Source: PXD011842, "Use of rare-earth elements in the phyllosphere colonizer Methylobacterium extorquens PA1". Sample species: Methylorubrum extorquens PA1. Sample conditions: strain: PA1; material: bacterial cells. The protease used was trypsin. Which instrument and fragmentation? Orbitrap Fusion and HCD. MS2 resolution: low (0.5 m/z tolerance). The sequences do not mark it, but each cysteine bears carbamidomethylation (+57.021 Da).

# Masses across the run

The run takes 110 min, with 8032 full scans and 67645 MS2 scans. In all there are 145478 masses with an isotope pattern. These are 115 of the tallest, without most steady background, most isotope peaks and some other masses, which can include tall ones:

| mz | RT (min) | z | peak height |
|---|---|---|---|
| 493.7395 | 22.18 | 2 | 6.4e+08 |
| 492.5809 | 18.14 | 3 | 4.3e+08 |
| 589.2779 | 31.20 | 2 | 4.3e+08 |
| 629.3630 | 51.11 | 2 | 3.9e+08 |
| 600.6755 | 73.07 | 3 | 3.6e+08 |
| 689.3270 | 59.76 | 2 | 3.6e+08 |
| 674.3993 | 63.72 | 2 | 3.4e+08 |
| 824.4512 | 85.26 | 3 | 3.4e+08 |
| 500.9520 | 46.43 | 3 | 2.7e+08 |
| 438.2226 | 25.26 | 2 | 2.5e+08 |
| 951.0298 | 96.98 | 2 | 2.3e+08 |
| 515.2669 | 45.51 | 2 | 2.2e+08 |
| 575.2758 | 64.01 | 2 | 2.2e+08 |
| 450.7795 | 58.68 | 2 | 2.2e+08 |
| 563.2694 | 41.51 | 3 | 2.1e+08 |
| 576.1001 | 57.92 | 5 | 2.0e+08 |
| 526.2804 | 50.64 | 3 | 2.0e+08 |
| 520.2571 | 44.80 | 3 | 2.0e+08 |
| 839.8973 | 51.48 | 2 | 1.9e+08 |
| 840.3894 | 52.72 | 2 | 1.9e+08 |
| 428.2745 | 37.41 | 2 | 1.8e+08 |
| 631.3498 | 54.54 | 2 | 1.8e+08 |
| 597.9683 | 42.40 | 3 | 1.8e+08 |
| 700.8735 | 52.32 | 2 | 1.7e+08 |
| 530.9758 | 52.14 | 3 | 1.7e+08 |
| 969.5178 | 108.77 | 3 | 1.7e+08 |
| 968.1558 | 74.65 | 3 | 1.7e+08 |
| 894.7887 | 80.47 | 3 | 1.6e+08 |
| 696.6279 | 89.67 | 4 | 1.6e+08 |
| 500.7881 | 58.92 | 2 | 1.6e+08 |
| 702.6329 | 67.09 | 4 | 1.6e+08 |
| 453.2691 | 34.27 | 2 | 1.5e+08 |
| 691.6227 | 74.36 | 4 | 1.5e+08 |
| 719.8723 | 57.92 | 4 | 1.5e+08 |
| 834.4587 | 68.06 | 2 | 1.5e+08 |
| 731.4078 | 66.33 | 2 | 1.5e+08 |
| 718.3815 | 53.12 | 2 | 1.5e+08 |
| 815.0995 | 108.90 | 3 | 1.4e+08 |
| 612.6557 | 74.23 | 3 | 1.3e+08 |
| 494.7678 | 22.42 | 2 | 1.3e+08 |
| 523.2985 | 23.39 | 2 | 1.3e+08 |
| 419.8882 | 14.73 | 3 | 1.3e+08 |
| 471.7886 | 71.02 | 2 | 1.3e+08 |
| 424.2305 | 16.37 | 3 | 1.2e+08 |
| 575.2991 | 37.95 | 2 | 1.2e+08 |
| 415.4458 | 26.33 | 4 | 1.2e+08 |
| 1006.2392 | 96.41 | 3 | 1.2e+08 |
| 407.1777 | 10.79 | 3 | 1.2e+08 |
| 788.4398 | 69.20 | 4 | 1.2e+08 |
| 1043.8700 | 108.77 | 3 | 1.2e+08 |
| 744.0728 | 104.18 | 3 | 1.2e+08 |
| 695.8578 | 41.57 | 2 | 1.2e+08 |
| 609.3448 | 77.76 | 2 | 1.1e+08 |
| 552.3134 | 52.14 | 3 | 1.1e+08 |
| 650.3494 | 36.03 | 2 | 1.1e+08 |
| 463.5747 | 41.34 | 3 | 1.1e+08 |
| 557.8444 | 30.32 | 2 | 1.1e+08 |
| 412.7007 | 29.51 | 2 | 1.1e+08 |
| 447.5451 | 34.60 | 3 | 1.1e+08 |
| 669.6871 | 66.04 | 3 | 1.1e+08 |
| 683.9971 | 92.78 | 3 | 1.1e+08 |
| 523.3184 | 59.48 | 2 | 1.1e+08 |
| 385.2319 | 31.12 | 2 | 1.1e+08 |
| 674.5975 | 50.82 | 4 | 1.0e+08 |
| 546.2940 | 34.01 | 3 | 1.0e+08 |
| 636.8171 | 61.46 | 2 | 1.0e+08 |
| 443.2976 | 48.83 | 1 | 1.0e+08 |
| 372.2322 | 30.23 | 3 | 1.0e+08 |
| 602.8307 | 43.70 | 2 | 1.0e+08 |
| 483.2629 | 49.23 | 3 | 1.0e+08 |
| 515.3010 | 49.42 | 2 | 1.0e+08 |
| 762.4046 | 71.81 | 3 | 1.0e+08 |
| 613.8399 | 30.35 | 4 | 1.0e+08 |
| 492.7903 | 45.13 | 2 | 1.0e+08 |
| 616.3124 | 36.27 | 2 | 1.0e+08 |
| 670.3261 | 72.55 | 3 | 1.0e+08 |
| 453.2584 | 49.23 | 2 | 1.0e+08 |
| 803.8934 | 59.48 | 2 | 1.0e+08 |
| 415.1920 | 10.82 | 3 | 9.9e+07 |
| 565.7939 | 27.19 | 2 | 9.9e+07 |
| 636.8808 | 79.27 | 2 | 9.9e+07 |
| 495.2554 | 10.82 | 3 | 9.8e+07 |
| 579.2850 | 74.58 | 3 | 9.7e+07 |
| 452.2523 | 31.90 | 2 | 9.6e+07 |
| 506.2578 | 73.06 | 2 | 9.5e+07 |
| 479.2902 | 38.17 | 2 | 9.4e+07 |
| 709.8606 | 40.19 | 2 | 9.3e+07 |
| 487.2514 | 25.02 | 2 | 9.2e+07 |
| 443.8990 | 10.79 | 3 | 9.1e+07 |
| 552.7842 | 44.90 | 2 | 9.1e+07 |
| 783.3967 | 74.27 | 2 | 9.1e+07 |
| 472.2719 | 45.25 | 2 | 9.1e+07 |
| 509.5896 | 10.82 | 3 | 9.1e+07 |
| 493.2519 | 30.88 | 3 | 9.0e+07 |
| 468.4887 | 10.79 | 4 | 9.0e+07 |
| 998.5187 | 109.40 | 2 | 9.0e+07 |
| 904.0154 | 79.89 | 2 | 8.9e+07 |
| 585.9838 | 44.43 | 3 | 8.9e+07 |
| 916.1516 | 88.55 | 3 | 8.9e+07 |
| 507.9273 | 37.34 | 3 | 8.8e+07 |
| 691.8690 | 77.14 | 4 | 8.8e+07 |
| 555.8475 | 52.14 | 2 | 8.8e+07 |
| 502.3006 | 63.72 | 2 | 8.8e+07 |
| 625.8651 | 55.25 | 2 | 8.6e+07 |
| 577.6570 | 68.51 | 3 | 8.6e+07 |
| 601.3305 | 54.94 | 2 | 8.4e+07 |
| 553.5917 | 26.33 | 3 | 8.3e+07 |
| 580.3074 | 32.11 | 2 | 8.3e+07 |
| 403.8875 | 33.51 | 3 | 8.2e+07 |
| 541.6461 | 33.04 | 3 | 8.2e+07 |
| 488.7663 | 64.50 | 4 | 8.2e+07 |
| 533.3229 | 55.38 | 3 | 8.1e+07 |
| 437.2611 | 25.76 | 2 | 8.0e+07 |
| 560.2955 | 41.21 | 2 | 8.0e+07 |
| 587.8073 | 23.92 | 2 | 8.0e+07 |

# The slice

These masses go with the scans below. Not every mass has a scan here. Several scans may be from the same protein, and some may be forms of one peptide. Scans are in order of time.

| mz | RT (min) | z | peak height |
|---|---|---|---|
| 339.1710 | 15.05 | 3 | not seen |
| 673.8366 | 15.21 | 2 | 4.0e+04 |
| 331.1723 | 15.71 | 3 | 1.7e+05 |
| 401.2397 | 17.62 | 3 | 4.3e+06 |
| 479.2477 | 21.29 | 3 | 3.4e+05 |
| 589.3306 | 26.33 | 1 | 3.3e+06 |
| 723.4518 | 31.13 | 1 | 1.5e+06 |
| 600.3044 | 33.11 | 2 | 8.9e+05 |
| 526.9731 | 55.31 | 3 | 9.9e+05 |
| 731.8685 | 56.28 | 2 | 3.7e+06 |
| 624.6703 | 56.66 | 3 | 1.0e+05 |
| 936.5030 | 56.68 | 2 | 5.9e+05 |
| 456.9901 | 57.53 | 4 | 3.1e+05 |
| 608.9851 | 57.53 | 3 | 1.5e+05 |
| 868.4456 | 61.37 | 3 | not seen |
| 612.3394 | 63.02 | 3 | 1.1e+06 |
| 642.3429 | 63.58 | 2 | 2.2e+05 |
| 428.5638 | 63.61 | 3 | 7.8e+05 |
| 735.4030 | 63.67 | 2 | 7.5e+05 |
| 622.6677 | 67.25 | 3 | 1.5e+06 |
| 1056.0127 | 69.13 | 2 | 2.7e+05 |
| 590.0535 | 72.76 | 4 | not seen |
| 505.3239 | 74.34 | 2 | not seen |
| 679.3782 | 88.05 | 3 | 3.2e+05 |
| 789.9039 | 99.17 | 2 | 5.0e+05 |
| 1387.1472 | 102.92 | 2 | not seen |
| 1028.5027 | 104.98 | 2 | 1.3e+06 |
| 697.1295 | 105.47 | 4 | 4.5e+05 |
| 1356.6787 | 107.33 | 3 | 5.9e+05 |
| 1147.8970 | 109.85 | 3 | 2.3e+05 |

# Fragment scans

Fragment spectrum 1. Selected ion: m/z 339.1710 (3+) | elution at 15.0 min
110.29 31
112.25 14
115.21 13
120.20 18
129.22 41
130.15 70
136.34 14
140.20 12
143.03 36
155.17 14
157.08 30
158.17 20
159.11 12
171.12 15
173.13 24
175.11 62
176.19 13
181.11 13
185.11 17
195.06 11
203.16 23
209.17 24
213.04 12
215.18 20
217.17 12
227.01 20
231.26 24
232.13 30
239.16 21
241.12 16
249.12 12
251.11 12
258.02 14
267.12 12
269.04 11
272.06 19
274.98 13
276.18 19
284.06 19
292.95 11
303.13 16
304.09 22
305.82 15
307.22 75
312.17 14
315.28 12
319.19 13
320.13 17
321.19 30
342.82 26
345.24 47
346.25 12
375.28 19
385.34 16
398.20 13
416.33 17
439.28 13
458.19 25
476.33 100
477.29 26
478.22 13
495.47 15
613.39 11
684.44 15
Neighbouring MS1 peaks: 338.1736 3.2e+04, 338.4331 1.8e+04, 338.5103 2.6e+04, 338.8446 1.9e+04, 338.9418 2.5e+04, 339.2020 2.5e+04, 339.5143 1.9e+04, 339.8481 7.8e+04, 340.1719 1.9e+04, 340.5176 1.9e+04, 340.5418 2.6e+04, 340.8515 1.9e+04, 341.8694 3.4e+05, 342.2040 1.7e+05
Peak assignments:
157.08,y(1)-H2O
175.11,y(1)
185.11,b(2)-H2O
203.16,b(2)
232.13,y(2)
307.22,y(5) 2+
342.82,y(6) 2+
345.24,y(3)
476.33,y(4)
477.29,y(4) iso1
613.39,y(5)
684.44,y(6)
Leading candidate: TTEAHMLGR, very strong, 99%
Protein: Lipolytic protein g-d-s-l family (BK022_18645, A0A1S1P6G7, Methylorubrum extorquens)

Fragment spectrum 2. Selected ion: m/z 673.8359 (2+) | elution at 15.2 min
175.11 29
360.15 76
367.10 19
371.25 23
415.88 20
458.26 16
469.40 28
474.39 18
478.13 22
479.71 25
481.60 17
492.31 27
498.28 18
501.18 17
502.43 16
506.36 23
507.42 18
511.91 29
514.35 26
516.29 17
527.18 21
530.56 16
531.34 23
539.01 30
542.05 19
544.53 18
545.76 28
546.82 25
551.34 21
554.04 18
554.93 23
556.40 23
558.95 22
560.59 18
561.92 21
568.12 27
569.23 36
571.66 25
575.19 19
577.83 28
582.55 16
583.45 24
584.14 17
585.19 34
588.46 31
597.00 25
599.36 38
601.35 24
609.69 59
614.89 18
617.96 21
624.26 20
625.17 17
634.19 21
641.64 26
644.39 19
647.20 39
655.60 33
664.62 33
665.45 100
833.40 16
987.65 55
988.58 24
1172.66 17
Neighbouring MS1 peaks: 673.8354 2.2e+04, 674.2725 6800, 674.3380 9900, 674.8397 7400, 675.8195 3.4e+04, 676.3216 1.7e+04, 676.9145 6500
Peak assignments:
175.11,y(1)
360.15,y(3)
367.10,b(3)-H2O
458.26,y(4)-NH3
514.35,b(4)
531.34,y(10) 2+
585.19,b(5)
664.62,p-H2O 2+
833.40,y(8)
987.65,b(9)
988.58,b(9) iso1
1172.66,b(11)
Leading candidate: REVEALSSDGQR, very strong, 99%
Protein: MCE family protein (KEC54_04460, A0A1P8QK54, Methylorubrum extorquens)

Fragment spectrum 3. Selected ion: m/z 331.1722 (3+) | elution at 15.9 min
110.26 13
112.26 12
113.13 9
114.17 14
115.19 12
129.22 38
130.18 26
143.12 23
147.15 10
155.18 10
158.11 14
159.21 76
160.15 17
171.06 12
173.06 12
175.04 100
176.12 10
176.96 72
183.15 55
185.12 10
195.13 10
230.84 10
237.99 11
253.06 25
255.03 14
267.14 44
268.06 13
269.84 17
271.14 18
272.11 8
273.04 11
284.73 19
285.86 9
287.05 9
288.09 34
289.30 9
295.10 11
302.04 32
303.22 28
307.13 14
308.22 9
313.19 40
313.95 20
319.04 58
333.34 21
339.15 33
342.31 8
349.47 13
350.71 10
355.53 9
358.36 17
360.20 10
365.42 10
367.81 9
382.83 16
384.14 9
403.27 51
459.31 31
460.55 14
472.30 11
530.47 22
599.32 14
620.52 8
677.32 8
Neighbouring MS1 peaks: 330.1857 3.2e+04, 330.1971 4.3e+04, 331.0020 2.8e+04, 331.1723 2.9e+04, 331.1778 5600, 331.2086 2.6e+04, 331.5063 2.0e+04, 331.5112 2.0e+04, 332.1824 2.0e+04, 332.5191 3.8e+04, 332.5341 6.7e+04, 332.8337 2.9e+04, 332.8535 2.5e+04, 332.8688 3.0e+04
Peak assignments: -
Leading candidate: no confident match

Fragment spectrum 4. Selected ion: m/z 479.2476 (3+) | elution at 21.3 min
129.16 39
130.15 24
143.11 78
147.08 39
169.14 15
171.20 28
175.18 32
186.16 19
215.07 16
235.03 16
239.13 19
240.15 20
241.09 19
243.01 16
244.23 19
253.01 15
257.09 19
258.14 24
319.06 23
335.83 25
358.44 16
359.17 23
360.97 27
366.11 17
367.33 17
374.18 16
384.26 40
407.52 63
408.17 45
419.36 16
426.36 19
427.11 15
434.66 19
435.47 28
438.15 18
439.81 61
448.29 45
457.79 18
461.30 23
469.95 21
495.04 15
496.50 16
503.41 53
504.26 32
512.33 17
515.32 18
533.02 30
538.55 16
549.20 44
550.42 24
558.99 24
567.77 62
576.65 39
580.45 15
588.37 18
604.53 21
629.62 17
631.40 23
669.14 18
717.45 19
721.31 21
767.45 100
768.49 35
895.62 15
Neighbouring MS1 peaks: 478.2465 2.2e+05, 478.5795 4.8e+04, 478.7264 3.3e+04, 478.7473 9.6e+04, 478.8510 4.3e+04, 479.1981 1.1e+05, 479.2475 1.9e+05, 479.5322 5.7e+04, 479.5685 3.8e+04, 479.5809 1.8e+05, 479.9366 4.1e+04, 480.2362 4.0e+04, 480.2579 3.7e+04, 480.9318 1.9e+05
Peak assignments:
143.11,a(2)
171.20,b(2)
175.18,y(1)
448.29,y(8) 2+
512.33,y(9) 2+
515.32,y(5)-H2O
533.02,y(5)
576.65,y(10) 2+
631.40,b(12) 2+
767.45,y(7)
768.49,y(7) iso1
895.62,y(8)
Leading candidate: GLIEQQPHESAAR, very strong, 99%
Protein: Monovalent cation:proton antiporter-2 (CPA2) family protein (KEC54_14630, A0AAX3W9E8, Methylorubrum extorquens)

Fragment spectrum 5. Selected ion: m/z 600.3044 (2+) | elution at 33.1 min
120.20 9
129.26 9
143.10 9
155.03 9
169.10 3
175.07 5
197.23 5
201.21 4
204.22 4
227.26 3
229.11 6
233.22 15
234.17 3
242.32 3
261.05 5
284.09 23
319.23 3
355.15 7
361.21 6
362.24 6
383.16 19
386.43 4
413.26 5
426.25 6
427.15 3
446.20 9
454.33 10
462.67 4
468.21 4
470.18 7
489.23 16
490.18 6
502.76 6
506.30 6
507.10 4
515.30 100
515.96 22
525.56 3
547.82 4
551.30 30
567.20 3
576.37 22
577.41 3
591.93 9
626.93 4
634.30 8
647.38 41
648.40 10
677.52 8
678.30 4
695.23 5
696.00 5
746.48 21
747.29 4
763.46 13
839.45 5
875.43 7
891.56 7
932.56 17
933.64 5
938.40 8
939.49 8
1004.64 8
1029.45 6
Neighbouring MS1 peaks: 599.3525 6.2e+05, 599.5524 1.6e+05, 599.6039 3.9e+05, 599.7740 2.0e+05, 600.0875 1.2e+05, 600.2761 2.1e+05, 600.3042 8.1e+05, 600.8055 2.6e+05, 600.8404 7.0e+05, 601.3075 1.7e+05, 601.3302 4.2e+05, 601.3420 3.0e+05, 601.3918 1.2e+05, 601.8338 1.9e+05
Peak assignments:
143.10,a(2)
175.07,y(1)
361.21,y(3)
426.25,a(5)
454.33,b(5)
489.23,y(5)
490.18,y(5) iso1
515.30,y(11) 2+
576.37,y(6)
577.41,y(6) iso1
647.38,y(7)
648.40,y(7) iso1
746.48,y(8)
747.29,y(8) iso1
839.45,b(10)
875.43,y(9)
932.56,y(10)
933.64,y(10) iso1
Leading candidate: GLPGEVASGAGER, very strong, 99%
Protein: Lipolytic protein g-d-s-l family (BK022_18645, A0A1S1P6G7, Methylorubrum extorquens)

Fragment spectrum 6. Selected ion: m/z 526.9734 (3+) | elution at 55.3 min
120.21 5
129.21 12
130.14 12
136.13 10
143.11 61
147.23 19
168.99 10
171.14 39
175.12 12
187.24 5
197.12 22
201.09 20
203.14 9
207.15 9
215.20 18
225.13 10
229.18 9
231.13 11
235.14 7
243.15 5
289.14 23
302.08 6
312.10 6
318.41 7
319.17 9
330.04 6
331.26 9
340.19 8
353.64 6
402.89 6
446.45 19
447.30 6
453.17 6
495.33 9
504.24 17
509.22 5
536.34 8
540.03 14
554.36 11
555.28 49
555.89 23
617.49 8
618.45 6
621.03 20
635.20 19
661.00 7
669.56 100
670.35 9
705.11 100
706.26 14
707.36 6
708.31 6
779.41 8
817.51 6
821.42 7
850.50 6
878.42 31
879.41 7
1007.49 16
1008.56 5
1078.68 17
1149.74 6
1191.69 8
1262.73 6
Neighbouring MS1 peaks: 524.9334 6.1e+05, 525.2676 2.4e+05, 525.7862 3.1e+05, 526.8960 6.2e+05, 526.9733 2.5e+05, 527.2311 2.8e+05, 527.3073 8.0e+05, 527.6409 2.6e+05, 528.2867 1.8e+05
Peak assignments:
129.21,y(1)-H2O
143.11,a(2)
147.23,y(1)
171.14,b(2)
331.26,y(3)
446.45,y(4)
447.30,y(4) iso1
555.28,y(10) 2+
621.03,y(11) 2+
669.56,y(12) 2+
705.11,y(13) 2+
Leading candidate: AVAPMPRPVTLDAIK, very strong, 99%
Protein: Ubiquinol-cytochrome C reductase (BK022_24800, A0A1S1P0I2, Methylorubrum extorquens)

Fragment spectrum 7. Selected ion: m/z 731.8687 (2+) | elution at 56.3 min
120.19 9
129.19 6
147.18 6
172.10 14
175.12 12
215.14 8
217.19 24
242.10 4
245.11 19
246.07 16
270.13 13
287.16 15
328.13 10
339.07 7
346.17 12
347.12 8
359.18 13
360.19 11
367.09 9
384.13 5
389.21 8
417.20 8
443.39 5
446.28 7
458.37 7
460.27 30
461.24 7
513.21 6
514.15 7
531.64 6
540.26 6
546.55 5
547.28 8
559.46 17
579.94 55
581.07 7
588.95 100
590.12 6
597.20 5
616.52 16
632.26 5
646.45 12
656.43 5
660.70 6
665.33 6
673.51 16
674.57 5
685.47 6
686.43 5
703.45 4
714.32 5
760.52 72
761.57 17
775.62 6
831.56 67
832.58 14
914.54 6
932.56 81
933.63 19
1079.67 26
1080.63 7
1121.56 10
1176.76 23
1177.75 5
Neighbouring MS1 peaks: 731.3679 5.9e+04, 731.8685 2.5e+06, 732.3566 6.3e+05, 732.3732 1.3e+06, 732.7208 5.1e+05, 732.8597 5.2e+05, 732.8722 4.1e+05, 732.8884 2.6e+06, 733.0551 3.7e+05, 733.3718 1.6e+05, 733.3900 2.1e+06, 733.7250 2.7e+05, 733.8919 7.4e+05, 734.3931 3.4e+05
Peak assignments:
120.19,immonium F
172.10,b(2)
175.12,y(1)
270.13,b(3)-NH3
287.16,b(3)
359.18,y(3)
367.09,b(4)-NH3
384.13,b(4)
443.39,y(4)-NH3
460.27,y(4)
461.24,y(4) iso1
513.21,b(5)-H2O
514.15,b(5)-NH3
540.26,y(10) 2+
559.46,y(5)
579.94,y(11)-H2O 2+
588.95,y(11) 2+
632.26,b(6)
646.45,y(12) 2+
656.43,y(6)-NH3
673.51,y(6)
674.57,y(6) iso1
685.47,b(7)-H2O
760.52,y(7)
761.57,y(7) iso1
831.56,y(8)
832.58,y(8) iso1
914.54,y(9)-H2O
932.56,y(9)
933.63,y(9) iso1
1079.67,y(10)
1080.63,y(10) iso1
1176.76,y(11)
1177.75,y(11) iso1
Leading candidate: GNDPFTASNVTLAR, very strong, 99%
Protein: Porin (BK022_07900, A0A1S1PAV4, Methylorubrum extorquens)

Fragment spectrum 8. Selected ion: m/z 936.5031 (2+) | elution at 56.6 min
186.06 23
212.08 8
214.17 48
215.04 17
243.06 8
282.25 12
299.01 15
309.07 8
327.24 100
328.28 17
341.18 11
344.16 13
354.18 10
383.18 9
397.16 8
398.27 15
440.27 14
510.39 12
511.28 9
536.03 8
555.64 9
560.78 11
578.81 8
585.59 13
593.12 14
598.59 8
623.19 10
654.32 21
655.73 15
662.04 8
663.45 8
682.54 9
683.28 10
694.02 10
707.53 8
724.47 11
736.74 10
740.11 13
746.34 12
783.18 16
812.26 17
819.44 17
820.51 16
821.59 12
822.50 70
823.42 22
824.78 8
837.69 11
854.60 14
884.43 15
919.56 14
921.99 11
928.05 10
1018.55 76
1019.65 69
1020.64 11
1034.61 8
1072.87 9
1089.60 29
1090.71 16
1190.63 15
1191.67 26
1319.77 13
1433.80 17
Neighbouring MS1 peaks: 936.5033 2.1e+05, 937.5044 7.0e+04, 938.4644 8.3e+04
Peak assignments:
186.06,a(2)
214.17,b(2)
327.24,b(3)
440.27,b(4)
510.39,y(4)
654.32,y(6)
682.54,b(6)
822.50,y(8)
823.42,y(8) iso1
854.60,b(8)
1018.55,y(10)
1089.60,y(11)
1090.71,y(11) iso1
1190.63,y(12)
Leading candidate: NVLINQTAPVPAGSYTAR, very strong, 99%
Protein: Porin (BK022_07900, A0A1S1PAV4, Methylorubrum extorquens)

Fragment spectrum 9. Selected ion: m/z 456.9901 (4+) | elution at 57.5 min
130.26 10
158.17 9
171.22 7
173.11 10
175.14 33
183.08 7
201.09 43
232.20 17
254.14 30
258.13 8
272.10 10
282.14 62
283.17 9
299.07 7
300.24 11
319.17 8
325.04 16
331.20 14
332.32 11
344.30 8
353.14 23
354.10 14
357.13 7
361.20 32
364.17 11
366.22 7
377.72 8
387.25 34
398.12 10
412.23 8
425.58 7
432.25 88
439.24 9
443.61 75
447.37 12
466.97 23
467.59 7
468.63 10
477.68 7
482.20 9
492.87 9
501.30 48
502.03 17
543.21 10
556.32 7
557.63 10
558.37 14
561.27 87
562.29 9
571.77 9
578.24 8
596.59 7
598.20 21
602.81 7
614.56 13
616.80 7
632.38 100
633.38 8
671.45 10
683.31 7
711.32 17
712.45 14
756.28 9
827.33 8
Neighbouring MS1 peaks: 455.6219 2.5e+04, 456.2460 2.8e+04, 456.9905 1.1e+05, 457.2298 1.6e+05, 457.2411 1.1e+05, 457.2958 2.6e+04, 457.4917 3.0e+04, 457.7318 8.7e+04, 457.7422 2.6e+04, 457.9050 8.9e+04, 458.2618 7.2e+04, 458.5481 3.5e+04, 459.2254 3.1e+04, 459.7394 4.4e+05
Peak assignments:
175.14,y(1)
232.20,y(2)
331.20,y(3)
387.25,y(7) 2+
439.24,a(4)
443.61,y(8) 2+
501.30,y(9) 2+
543.21,y(5)-NH3
557.63,y(10) 2+
598.20,b(5)
614.56,y(11) 2+
683.31,a(6)
711.32,b(6)
Leading candidate: SEHLMLLDLGRNDVGR, very strong, 99%
Protein: Anthranilate synthase component 1 (trpE, B7KUV6, Methylorubrum extorquens)

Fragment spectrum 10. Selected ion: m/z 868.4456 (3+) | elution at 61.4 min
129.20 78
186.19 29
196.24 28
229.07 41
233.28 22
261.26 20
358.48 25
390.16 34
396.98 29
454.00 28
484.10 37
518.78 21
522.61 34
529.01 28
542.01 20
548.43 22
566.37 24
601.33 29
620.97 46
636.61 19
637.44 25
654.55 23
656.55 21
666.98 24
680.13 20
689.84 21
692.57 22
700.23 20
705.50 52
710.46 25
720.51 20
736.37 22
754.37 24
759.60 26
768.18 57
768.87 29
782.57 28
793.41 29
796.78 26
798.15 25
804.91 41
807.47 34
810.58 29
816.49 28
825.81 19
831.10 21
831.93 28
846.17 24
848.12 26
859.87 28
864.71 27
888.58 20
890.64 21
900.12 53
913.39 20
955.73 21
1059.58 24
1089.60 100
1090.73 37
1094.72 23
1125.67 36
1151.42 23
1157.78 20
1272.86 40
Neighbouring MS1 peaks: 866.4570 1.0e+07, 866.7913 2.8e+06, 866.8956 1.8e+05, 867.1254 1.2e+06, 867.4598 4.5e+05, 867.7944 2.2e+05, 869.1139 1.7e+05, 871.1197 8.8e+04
Peak assignments:
396.98,y(7) 2+
566.37,y(5)
601.33,b(5)
656.55,b(12)-H2O 2+
796.78,y(15) 2+
810.58,b(23) 3+
846.17,y(16) 2+
888.58,y(8)-NH3
913.39,b(8)
1059.58,y(20) 2+
1089.60,y(10)
1090.73,y(10) iso1
1125.67,b(10)
1272.86,b(11)
Leading candidate: SLERDPSQVIFGGKPSLPEYNGGR, moderate, 75%
Protein: MCE family protein (KEC54_04460, A0A1P8QK54, Methylorubrum extorquens), if the peptide is right

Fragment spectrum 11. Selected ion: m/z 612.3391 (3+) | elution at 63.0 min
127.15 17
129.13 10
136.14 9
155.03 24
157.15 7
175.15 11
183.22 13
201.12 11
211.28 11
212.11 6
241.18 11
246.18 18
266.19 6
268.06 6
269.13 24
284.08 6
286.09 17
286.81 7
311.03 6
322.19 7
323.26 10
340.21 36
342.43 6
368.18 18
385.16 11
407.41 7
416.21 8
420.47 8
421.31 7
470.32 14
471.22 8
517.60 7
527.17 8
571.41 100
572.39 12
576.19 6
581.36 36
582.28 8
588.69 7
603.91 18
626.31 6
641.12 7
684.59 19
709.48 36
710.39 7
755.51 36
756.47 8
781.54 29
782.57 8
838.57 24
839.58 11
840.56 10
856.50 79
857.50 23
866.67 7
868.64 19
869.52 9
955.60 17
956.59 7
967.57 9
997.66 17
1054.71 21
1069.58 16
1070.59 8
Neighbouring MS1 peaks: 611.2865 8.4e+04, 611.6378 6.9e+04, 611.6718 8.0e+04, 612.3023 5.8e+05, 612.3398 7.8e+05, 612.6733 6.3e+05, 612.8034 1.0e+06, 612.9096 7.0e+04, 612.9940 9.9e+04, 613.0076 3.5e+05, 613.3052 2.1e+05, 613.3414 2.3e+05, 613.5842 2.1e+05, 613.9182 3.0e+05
Peak assignments:
157.15,y(1)-H2O
175.15,y(1)
211.28,b(2)-H2O
246.18,y(2)
571.41,y(5)
572.39,y(5) iso1
641.12,y(12) 2+
684.59,y(6)
755.51,b(7)
756.47,b(7) iso1
781.54,y(7)
782.57,y(7) iso1
838.57,y(8)
839.58,y(8) iso1
868.64,b(8)
869.52,b(8) iso1
967.57,y(9)
997.66,b(9)
1054.71,b(10)
Leading candidate: LDRVAEALEGPLPVEAR, very strong, 99%
Protein: Anthranilate synthase component 1 (trpE, B7KUV6, Methylorubrum extorquens)

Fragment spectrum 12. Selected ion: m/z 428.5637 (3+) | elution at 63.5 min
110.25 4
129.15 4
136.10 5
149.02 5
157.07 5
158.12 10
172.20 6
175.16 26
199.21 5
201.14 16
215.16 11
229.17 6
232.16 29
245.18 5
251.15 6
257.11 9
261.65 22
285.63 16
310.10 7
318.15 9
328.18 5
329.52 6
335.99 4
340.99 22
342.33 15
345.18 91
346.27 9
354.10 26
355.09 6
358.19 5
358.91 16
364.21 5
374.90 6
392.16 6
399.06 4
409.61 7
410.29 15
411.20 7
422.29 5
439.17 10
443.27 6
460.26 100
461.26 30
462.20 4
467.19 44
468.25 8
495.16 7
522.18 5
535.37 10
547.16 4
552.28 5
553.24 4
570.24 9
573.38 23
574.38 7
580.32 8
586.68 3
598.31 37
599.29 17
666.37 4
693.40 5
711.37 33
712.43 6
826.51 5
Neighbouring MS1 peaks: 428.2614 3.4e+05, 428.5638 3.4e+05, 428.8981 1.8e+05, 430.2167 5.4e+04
Compared with scan 9, this peptide measures about 541.26 Da lighter. The peaks in common include scan 9's b(5), b(6), y(1) and y(2).
Peak assignments:
157.07,y(1)-H2O
158.12,y(1)-NH3
175.16,y(1)
215.16,y(2)-NH3
232.16,y(2)
328.18,y(3)-NH3
345.18,y(3)
354.10,b(3)
355.09,b(3) iso1
443.27,y(4)-NH3
460.26,y(4)
461.26,y(4) iso1
467.19,b(4)
468.25,b(4) iso1
573.38,y(5)
574.38,y(5) iso1
580.32,b(5)-H2O
598.31,b(5)
599.29,b(5) iso1
693.40,b(6)-H2O
711.37,b(6)
712.43,b(6) iso1
Leading candidate: SEHLMLLDLGR, very strong, 99%
Protein: Anthranilate synthase component 1 (trpE, B7KUV6, Methylorubrum extorquens)

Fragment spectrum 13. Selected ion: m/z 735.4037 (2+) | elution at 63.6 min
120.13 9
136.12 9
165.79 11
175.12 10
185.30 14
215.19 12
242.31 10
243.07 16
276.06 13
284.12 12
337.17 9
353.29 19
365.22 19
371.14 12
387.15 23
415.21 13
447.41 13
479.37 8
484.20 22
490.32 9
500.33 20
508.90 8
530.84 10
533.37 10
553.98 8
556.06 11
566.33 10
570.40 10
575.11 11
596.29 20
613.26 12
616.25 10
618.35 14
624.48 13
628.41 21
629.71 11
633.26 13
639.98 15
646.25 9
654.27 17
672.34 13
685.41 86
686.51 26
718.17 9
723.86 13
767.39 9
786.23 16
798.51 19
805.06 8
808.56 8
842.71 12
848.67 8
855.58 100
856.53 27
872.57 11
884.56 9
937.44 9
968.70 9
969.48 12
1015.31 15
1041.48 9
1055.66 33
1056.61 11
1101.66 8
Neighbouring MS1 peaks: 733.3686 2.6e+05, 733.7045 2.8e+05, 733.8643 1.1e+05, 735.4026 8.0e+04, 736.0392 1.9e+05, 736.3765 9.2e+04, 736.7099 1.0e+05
Peak assignments:
175.12,y(1)
415.21,b(4)
484.20,b(5)-H2O
500.33,y(5)-NH3
570.40,y(6)-H2O
672.34,b(7)
685.41,y(7)
686.51,y(7) iso1
767.39,b(8)-H2O
798.51,y(8)
855.58,y(9)
856.53,y(9) iso1
968.70,y(10)
1055.66,y(11)
1056.61,y(11) iso1
Leading candidate: ATLESLGLPAEAAAR, strong, 90%
Protein: Monovalent cation:proton antiporter-2 (CPA2) family protein (KEC54_14630, A0AAX3W9E8, Methylorubrum extorquens)

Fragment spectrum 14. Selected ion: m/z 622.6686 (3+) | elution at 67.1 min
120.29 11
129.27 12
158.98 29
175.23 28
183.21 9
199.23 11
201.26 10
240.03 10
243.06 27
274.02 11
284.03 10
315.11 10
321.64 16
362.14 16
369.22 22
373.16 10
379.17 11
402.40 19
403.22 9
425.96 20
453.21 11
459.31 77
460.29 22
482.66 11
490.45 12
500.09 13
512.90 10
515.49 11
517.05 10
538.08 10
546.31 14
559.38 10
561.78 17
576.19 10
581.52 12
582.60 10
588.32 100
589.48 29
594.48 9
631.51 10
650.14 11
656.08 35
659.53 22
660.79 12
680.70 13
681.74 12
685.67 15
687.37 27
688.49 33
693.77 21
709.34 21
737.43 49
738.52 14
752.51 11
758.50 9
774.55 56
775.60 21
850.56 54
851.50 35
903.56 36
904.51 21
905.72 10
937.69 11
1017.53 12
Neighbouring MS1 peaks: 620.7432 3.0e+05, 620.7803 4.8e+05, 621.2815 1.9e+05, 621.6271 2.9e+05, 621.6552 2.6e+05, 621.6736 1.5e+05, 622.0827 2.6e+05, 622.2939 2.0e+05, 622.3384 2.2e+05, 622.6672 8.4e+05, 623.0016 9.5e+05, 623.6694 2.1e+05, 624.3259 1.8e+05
Peak assignments:
120.29,immonium F
175.23,y(1)
402.40,y(4)
425.96,b(9) 2+
459.31,y(5)
460.29,y(5) iso1
482.66,b(10) 2+
581.52,b(12)-H2O 2+
588.32,y(6)
589.48,y(6) iso1
687.37,y(7)
737.43,b(8)
738.52,b(8) iso1
752.51,b(16)-H2O 2+
774.55,y(8)
775.60,y(8) iso1
850.56,b(9)
851.50,b(9) iso1
903.56,y(9)
904.51,y(9) iso1
Leading candidate: AVHAGPGFLLESVEGGAVR, very strong, 99%
Protein: Anthranilate synthase component 1 (trpE, B7KUV6, Methylorubrum extorquens)

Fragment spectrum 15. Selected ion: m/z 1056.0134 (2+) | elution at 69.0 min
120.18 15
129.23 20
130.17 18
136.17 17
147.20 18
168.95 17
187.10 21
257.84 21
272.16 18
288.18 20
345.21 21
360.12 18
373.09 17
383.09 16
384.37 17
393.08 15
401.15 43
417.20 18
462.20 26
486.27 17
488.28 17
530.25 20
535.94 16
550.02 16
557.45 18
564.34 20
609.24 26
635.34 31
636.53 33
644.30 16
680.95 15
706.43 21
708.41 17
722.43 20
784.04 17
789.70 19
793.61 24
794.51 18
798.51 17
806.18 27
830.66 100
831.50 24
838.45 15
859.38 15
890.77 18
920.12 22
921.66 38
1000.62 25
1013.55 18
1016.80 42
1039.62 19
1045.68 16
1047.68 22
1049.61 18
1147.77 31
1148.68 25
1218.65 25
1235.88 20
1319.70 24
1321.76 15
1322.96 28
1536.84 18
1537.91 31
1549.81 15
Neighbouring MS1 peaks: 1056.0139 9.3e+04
Peak assignments:
120.18,immonium F
129.23,b(2)
288.18,y(2)
417.20,y(3)
462.20,b(5)
488.28,y(4)
557.45,b(6)-H2O
635.34,y(5)
793.61,y(7)
859.38,b(10)-H2O
921.66,y(9)
1049.61,y(10)
1321.76,y(13)
1536.84,y(16)
Leading candidate: GAEGFLGSASGQQGAGTFAEIR, very strong, 99%
Protein: MCE family protein (KEC54_04460, A0A1P8QK54, Methylorubrum extorquens)

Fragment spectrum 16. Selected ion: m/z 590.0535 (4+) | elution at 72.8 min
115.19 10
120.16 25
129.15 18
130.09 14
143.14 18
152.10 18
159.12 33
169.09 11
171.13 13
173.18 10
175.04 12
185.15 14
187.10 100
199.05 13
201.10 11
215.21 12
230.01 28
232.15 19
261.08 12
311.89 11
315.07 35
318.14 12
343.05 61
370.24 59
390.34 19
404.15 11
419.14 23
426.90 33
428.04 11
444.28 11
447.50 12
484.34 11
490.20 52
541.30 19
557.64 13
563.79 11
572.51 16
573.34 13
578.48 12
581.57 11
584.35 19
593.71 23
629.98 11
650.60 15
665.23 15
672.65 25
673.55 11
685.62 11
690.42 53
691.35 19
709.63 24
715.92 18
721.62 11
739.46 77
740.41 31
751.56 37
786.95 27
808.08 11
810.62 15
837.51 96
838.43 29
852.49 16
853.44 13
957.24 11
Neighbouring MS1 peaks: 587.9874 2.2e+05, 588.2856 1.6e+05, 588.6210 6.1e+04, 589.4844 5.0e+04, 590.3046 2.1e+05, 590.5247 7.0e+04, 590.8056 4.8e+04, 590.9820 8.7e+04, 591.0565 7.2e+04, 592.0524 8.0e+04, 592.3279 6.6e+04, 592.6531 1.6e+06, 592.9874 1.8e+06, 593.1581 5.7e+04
Peak assignments:
120.16,immonium F
159.12,immonium W
175.04,y(1)
187.10,a(2)
215.21,b(2)
232.15,y(2)
315.07,a(3)
343.05,b(3)
370.24,y(7) 2+
404.15,y(4)
426.90,y(8) 2+
444.28,b(4)
541.30,y(5)
581.57,y(15) 3+
593.71,y(10) 2+
672.65,y(18) 3+
739.46,y(7)
740.41,y(7) iso1
852.49,y(8)
Leading candidate: TIQTDGKTDVLWFLPTHGDGR, very strong, 99%
Protein: Alkanesulfonate monooxygenase (ssuD, B7KX11, Methylorubrum extorquens)

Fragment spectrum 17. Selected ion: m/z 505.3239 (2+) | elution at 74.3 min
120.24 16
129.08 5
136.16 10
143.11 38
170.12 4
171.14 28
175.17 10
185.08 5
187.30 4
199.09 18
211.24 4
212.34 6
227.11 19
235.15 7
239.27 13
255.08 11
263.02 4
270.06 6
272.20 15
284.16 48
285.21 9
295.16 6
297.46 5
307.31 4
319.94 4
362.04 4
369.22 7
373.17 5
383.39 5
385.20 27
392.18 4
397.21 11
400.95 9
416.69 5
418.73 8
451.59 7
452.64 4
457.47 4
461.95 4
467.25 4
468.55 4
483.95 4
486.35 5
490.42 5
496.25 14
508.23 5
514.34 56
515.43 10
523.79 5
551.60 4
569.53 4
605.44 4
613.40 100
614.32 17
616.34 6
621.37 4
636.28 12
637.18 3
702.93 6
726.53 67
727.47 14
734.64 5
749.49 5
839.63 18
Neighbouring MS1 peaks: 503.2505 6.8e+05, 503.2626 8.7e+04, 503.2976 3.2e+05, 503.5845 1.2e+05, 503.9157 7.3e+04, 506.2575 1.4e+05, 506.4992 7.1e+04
Peak assignments:
143.11,a(2)
171.14,b(2)
175.17,y(1)
255.08,y(2)-NH3
272.20,y(2)
284.16,b(3)
385.20,y(3)
397.21,b(4)
514.34,y(4)
515.43,y(4) iso1
613.40,y(5)
614.32,y(5) iso1
726.53,y(6)
727.47,y(6) iso1
839.63,y(7)
Leading candidate: GILLVELPR, very strong, 99%
Protein: CpaD family pilus assembly protein (KEC54_14075, A0AAX3W983, Methylorubrum extorquens)

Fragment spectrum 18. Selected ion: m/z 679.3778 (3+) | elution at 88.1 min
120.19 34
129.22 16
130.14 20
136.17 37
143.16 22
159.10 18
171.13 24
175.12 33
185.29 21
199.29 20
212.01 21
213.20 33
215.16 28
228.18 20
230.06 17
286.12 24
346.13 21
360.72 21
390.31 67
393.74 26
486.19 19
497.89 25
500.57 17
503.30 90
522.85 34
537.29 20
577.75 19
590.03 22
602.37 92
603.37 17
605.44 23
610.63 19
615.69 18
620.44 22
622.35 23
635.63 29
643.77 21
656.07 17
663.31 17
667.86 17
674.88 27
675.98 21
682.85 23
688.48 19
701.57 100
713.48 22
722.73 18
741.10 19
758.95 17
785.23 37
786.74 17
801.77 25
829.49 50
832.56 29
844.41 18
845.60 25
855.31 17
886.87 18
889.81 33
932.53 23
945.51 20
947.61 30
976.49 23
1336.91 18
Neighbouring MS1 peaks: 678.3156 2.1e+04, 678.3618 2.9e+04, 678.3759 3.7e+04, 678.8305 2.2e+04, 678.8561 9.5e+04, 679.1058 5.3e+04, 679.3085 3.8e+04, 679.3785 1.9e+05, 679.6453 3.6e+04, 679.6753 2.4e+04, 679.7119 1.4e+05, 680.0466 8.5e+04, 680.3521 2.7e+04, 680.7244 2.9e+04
Peak assignments:
120.19,immonium F
136.17,immonium Y
175.12,y(1)
286.12,y(2)-NH3
390.31,y(3)
503.30,y(4)
602.37,y(5)
603.37,y(5) iso1
605.44,b(5)
656.07,y(17) 3+
701.57,y(6)
829.49,y(7)
832.56,b(8)
947.61,b(9)
976.49,y(8)
Leading candidate: AKEYIVAGDIFQVVLSQR, very strong, 99%
Protein: Anthranilate synthase component 1 (trpE, B7KUV6, Methylorubrum extorquens)

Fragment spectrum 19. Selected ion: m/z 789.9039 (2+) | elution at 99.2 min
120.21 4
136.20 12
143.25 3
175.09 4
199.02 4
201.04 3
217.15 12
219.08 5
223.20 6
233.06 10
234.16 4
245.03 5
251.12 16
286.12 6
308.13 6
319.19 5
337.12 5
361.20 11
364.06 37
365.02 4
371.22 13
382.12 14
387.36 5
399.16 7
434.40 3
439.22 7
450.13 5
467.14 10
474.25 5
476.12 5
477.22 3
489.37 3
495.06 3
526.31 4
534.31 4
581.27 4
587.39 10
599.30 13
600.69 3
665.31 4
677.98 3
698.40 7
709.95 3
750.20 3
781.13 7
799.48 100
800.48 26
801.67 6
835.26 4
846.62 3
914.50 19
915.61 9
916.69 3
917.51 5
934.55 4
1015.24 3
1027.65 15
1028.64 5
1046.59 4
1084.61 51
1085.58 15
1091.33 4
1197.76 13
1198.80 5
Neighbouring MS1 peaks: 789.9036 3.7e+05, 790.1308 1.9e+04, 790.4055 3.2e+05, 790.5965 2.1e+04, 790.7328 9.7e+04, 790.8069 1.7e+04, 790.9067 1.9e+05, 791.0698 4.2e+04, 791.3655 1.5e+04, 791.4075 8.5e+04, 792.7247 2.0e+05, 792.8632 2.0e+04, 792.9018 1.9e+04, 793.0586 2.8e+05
Peak assignments:
175.09,y(1)
223.20,a(2)
233.06,b(2)-H2O
251.12,b(2)
361.20,y(2)
364.06,b(3)-H2O
365.02,b(3)-H2O iso1
382.12,b(3)
467.14,a(4)
474.25,y(3)
534.31,b(5)-H2O
587.39,y(4)
599.30,y(10) 2+
665.31,b(6)
799.48,y(6)
800.48,y(6) iso1
914.50,y(7)
915.61,y(7) iso1
1027.65,y(8)
1028.64,y(8) iso1
1084.61,y(9)
1085.58,y(9) iso1
1197.76,y(10)
1198.80,y(10) iso1
Leading candidate: YSMIGLDPDLIWR, very strong, 99%
Protein: Anthranilate synthase component 1 (trpE, B7KUV6, Methylorubrum extorquens)

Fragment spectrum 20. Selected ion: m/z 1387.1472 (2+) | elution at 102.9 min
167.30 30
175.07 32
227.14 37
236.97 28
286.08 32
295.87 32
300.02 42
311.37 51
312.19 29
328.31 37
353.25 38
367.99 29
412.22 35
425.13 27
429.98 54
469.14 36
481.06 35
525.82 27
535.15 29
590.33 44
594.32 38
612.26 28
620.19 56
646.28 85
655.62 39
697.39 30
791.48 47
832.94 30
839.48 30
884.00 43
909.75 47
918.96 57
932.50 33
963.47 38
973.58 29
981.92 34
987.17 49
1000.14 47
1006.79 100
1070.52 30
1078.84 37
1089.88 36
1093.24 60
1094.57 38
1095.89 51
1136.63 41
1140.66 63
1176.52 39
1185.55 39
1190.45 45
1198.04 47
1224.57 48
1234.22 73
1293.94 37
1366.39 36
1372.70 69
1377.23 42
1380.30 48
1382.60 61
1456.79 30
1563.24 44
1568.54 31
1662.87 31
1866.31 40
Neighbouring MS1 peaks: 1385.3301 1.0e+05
Peak assignments: -
Leading candidate: none found

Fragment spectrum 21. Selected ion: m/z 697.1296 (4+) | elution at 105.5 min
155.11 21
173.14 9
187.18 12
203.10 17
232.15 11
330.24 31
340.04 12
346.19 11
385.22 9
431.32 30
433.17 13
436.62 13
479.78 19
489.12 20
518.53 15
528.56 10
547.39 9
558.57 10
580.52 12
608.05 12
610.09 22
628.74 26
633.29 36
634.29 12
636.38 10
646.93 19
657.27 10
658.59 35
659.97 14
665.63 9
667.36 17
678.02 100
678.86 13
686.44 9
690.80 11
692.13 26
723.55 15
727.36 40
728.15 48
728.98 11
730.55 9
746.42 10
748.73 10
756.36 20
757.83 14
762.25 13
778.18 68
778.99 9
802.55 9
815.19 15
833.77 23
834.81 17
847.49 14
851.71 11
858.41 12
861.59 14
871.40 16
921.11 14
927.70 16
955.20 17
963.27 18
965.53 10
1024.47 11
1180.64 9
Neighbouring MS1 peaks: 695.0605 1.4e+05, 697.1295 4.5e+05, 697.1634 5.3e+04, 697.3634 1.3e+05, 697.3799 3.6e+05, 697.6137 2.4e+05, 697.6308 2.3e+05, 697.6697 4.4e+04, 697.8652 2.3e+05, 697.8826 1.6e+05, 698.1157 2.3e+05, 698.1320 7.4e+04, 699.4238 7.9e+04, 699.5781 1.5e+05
Peak assignments:
203.10,a(2)
330.24,b(3)
489.12,y(5)
580.52,y(17) 3+
678.02,y(13) 2+
727.36,y(14) 2+
762.25,b(7)
778.18,y(15) 2+
802.55,y(8)
927.70,y(18) 2+
963.27,y(19) 2+
Leading candidate: VMVVFDAVADALTVVTPVRPTDGVSAR, very strong, 99%
Protein: Anthranilate synthase component 1 (trpE, B7KUV6, Methylorubrum extorquens)

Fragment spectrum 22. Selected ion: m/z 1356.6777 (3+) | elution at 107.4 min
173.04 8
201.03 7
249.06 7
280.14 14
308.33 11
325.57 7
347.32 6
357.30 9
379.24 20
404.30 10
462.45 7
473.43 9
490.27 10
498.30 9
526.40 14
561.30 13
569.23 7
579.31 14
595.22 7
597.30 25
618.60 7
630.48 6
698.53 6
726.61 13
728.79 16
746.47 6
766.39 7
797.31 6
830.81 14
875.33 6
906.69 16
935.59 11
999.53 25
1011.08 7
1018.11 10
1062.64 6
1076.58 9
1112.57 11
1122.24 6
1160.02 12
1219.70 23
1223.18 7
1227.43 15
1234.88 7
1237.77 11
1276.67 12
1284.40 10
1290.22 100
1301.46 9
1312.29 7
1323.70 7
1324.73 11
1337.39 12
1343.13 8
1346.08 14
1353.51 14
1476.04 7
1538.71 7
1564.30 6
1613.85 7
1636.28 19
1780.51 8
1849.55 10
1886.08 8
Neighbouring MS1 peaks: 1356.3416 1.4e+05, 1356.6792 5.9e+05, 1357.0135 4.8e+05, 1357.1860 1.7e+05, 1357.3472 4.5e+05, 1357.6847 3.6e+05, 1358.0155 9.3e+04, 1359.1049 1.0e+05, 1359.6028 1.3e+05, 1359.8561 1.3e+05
Peak assignments:
201.03,b(2)
280.14,b(3)-H2O
404.30,y(3)
490.27,b(5)-H2O
561.30,b(6)-H2O
579.31,b(6)
698.53,a(7)
726.61,b(7)
728.79,y(6)
797.31,b(8)
1062.64,a(11)
1276.67,y(11)
1636.28,y(29) 2+
1780.51,y(32) 2+
Leading candidate: EAPPIAFAPVPVFTWTGFYAGLHTGYAFTDNPNIQTR isolated at M+1, weak, 55%
Protein: Porin (BK022_07900, A0A1S1PAV4, Methylorubrum extorquens), if the peptide is right

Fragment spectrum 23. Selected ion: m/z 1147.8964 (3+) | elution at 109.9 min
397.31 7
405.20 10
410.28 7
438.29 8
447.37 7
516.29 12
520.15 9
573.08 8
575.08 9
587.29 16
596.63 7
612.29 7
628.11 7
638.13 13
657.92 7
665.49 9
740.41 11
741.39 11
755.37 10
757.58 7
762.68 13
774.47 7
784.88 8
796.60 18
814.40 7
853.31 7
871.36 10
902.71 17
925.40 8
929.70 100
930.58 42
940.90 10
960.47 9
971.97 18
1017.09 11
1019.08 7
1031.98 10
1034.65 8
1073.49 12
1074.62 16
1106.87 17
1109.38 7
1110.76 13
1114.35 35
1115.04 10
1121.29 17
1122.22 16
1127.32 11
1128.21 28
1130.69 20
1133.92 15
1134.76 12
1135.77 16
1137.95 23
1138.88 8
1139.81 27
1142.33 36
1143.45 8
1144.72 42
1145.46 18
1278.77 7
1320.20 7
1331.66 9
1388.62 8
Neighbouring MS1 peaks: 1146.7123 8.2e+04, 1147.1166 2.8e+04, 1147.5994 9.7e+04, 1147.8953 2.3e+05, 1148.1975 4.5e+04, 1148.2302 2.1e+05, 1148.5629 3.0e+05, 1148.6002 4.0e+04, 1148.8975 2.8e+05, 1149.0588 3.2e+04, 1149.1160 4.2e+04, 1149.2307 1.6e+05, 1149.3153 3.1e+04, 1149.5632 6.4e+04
Peak assignments:
405.20,y(3)
520.15,y(4)
740.41,y(6)
755.37,b(8)
853.31,y(7)
929.70,y(17) 2+
1073.49,y(9)
1142.33,p-H2O 3+
Leading candidate: ALIAESAVGDDAESAALPPMAAGLFGYLGYDMVR, weak, 60%
Protein: Anthranilate synthase component 1 (trpE, B7KUV6, Methylorubrum extorquens), if the peptide is right

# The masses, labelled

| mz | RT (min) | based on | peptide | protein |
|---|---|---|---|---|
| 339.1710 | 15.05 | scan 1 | TTEAHMLGR | Lipolytic protein g-d-s-l family (A0A1S1P6G7) |
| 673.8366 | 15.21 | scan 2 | REVEALSSDGQR | MCE family protein (A0A1P8QK54) |
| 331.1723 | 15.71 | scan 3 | unlabelled | - |
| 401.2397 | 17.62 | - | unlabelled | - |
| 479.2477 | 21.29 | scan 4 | GLIEQQPHESAAR | Monovalent cation:proton antiporter-2 (CPA2) family protein (A0AAX3W9E8) |
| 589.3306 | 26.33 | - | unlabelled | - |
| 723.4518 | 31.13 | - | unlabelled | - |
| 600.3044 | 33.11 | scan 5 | GLPGEVASGAGER | Lipolytic protein g-d-s-l family (A0A1S1P6G7) |
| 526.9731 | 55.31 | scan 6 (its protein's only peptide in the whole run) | AVAPMPRPVTLDAIK | Ubiquinol-cytochrome C reductase (A0A1S1P0I2) (rests on one peptide) |
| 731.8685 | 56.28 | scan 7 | GNDPFTASNVTLAR | Porin (A0A1S1PAV4) |
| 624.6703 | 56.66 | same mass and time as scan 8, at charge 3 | NVLINQTAPVPAGSYTAR | Porin (A0A1S1PAV4) |
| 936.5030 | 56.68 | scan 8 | NVLINQTAPVPAGSYTAR | Porin (A0A1S1PAV4) |
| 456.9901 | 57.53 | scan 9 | SEHLMLLDLGRNDVGR | trpE |
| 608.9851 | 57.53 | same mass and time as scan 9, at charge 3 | SEHLMLLDLGRNDVGR | trpE |
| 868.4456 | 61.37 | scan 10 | SLERDPSQVIFGGKPSLPEYNGGR (uncertain) | MCE family protein (A0A1P8QK54), if the peptide is right |
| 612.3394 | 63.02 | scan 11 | LDRVAEALEGPLPVEAR | trpE |
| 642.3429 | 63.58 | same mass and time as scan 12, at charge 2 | SEHLMLLDLGR | trpE |
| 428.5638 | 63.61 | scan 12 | SEHLMLLDLGR | trpE |
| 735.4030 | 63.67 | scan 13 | ATLESLGLPAEAAAR | Monovalent cation:proton antiporter-2 (CPA2) family protein (A0AAX3W9E8) |
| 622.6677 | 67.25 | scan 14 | AVHAGPGFLLESVEGGAVR | trpE |
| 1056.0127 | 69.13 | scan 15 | GAEGFLGSASGQQGAGTFAEIR | MCE family protein (A0A1P8QK54) |
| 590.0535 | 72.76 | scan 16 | TIQTDGKTDVLWFLPTHGDGR | ssuD |
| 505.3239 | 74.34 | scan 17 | GILLVELPR | CpaD family pilus assembly protein (A0AAX3W983) |
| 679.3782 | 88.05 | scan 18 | AKEYIVAGDIFQVVLSQR | trpE |
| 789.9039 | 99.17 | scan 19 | YSMIGLDPDLIWR | trpE |
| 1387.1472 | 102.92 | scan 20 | unlabelled | - |
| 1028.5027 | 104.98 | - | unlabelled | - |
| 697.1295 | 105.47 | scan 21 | VMVVFDAVADALTVVTPVRPTDGVSAR | trpE |
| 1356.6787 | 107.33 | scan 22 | EAPPIAFAPVPVFTWTGFYAGLHTGYAFTDNPNIQTR isolated at M+1 (uncertain) | Porin (A0A1S1PAV4), if the peptide is right |
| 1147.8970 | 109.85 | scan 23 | ALIAESAVGDDAESAALPPMAAGLFGYLGYDMVR (uncertain) | trpE, if the peptide is right |

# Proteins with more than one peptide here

- Scans 1 and 5: 2 peptides of Lipolytic protein g-d-s-l family (BK022_18645, A0A1S1P6G7, Methylorubrum extorquens). These scans cover residues 128-140 and 239-247 of its 327 residues.
- Scans 2 and 15: 2 peptides of MCE family protein (KEC54_04460, A0A1P8QK54, Methylorubrum extorquens). These scans cover residues 254-275 and 315-326 of its 360 residues. Scan 10 may belong here too.
- Scans 4 and 13: 2 peptides of Monovalent cation:proton antiporter-2 (CPA2) family protein (KEC54_14630, A0AAX3W9E8, Methylorubrum extorquens). These scans cover residues 540-554 and 609-621 of its 632 residues.
- Scans 7 and 8: 2 peptides of Porin (BK022_07900, A0A1S1PAV4, Methylorubrum extorquens). These scans cover residues 64-77 and 249-266 of its 285 residues. Scan 22 may belong here too.
- Scans 9, 11, 12, 14, 18, 19 and 21: 7 peptides of Anthranilate synthase component 1 (trpE, B7KUV6, Methylorubrum extorquens). These scans cover residues 41-59, 62-74, 162-188, 198-214, 241-258 and 342-357 of its 506 residues. Scan 23 may belong here too.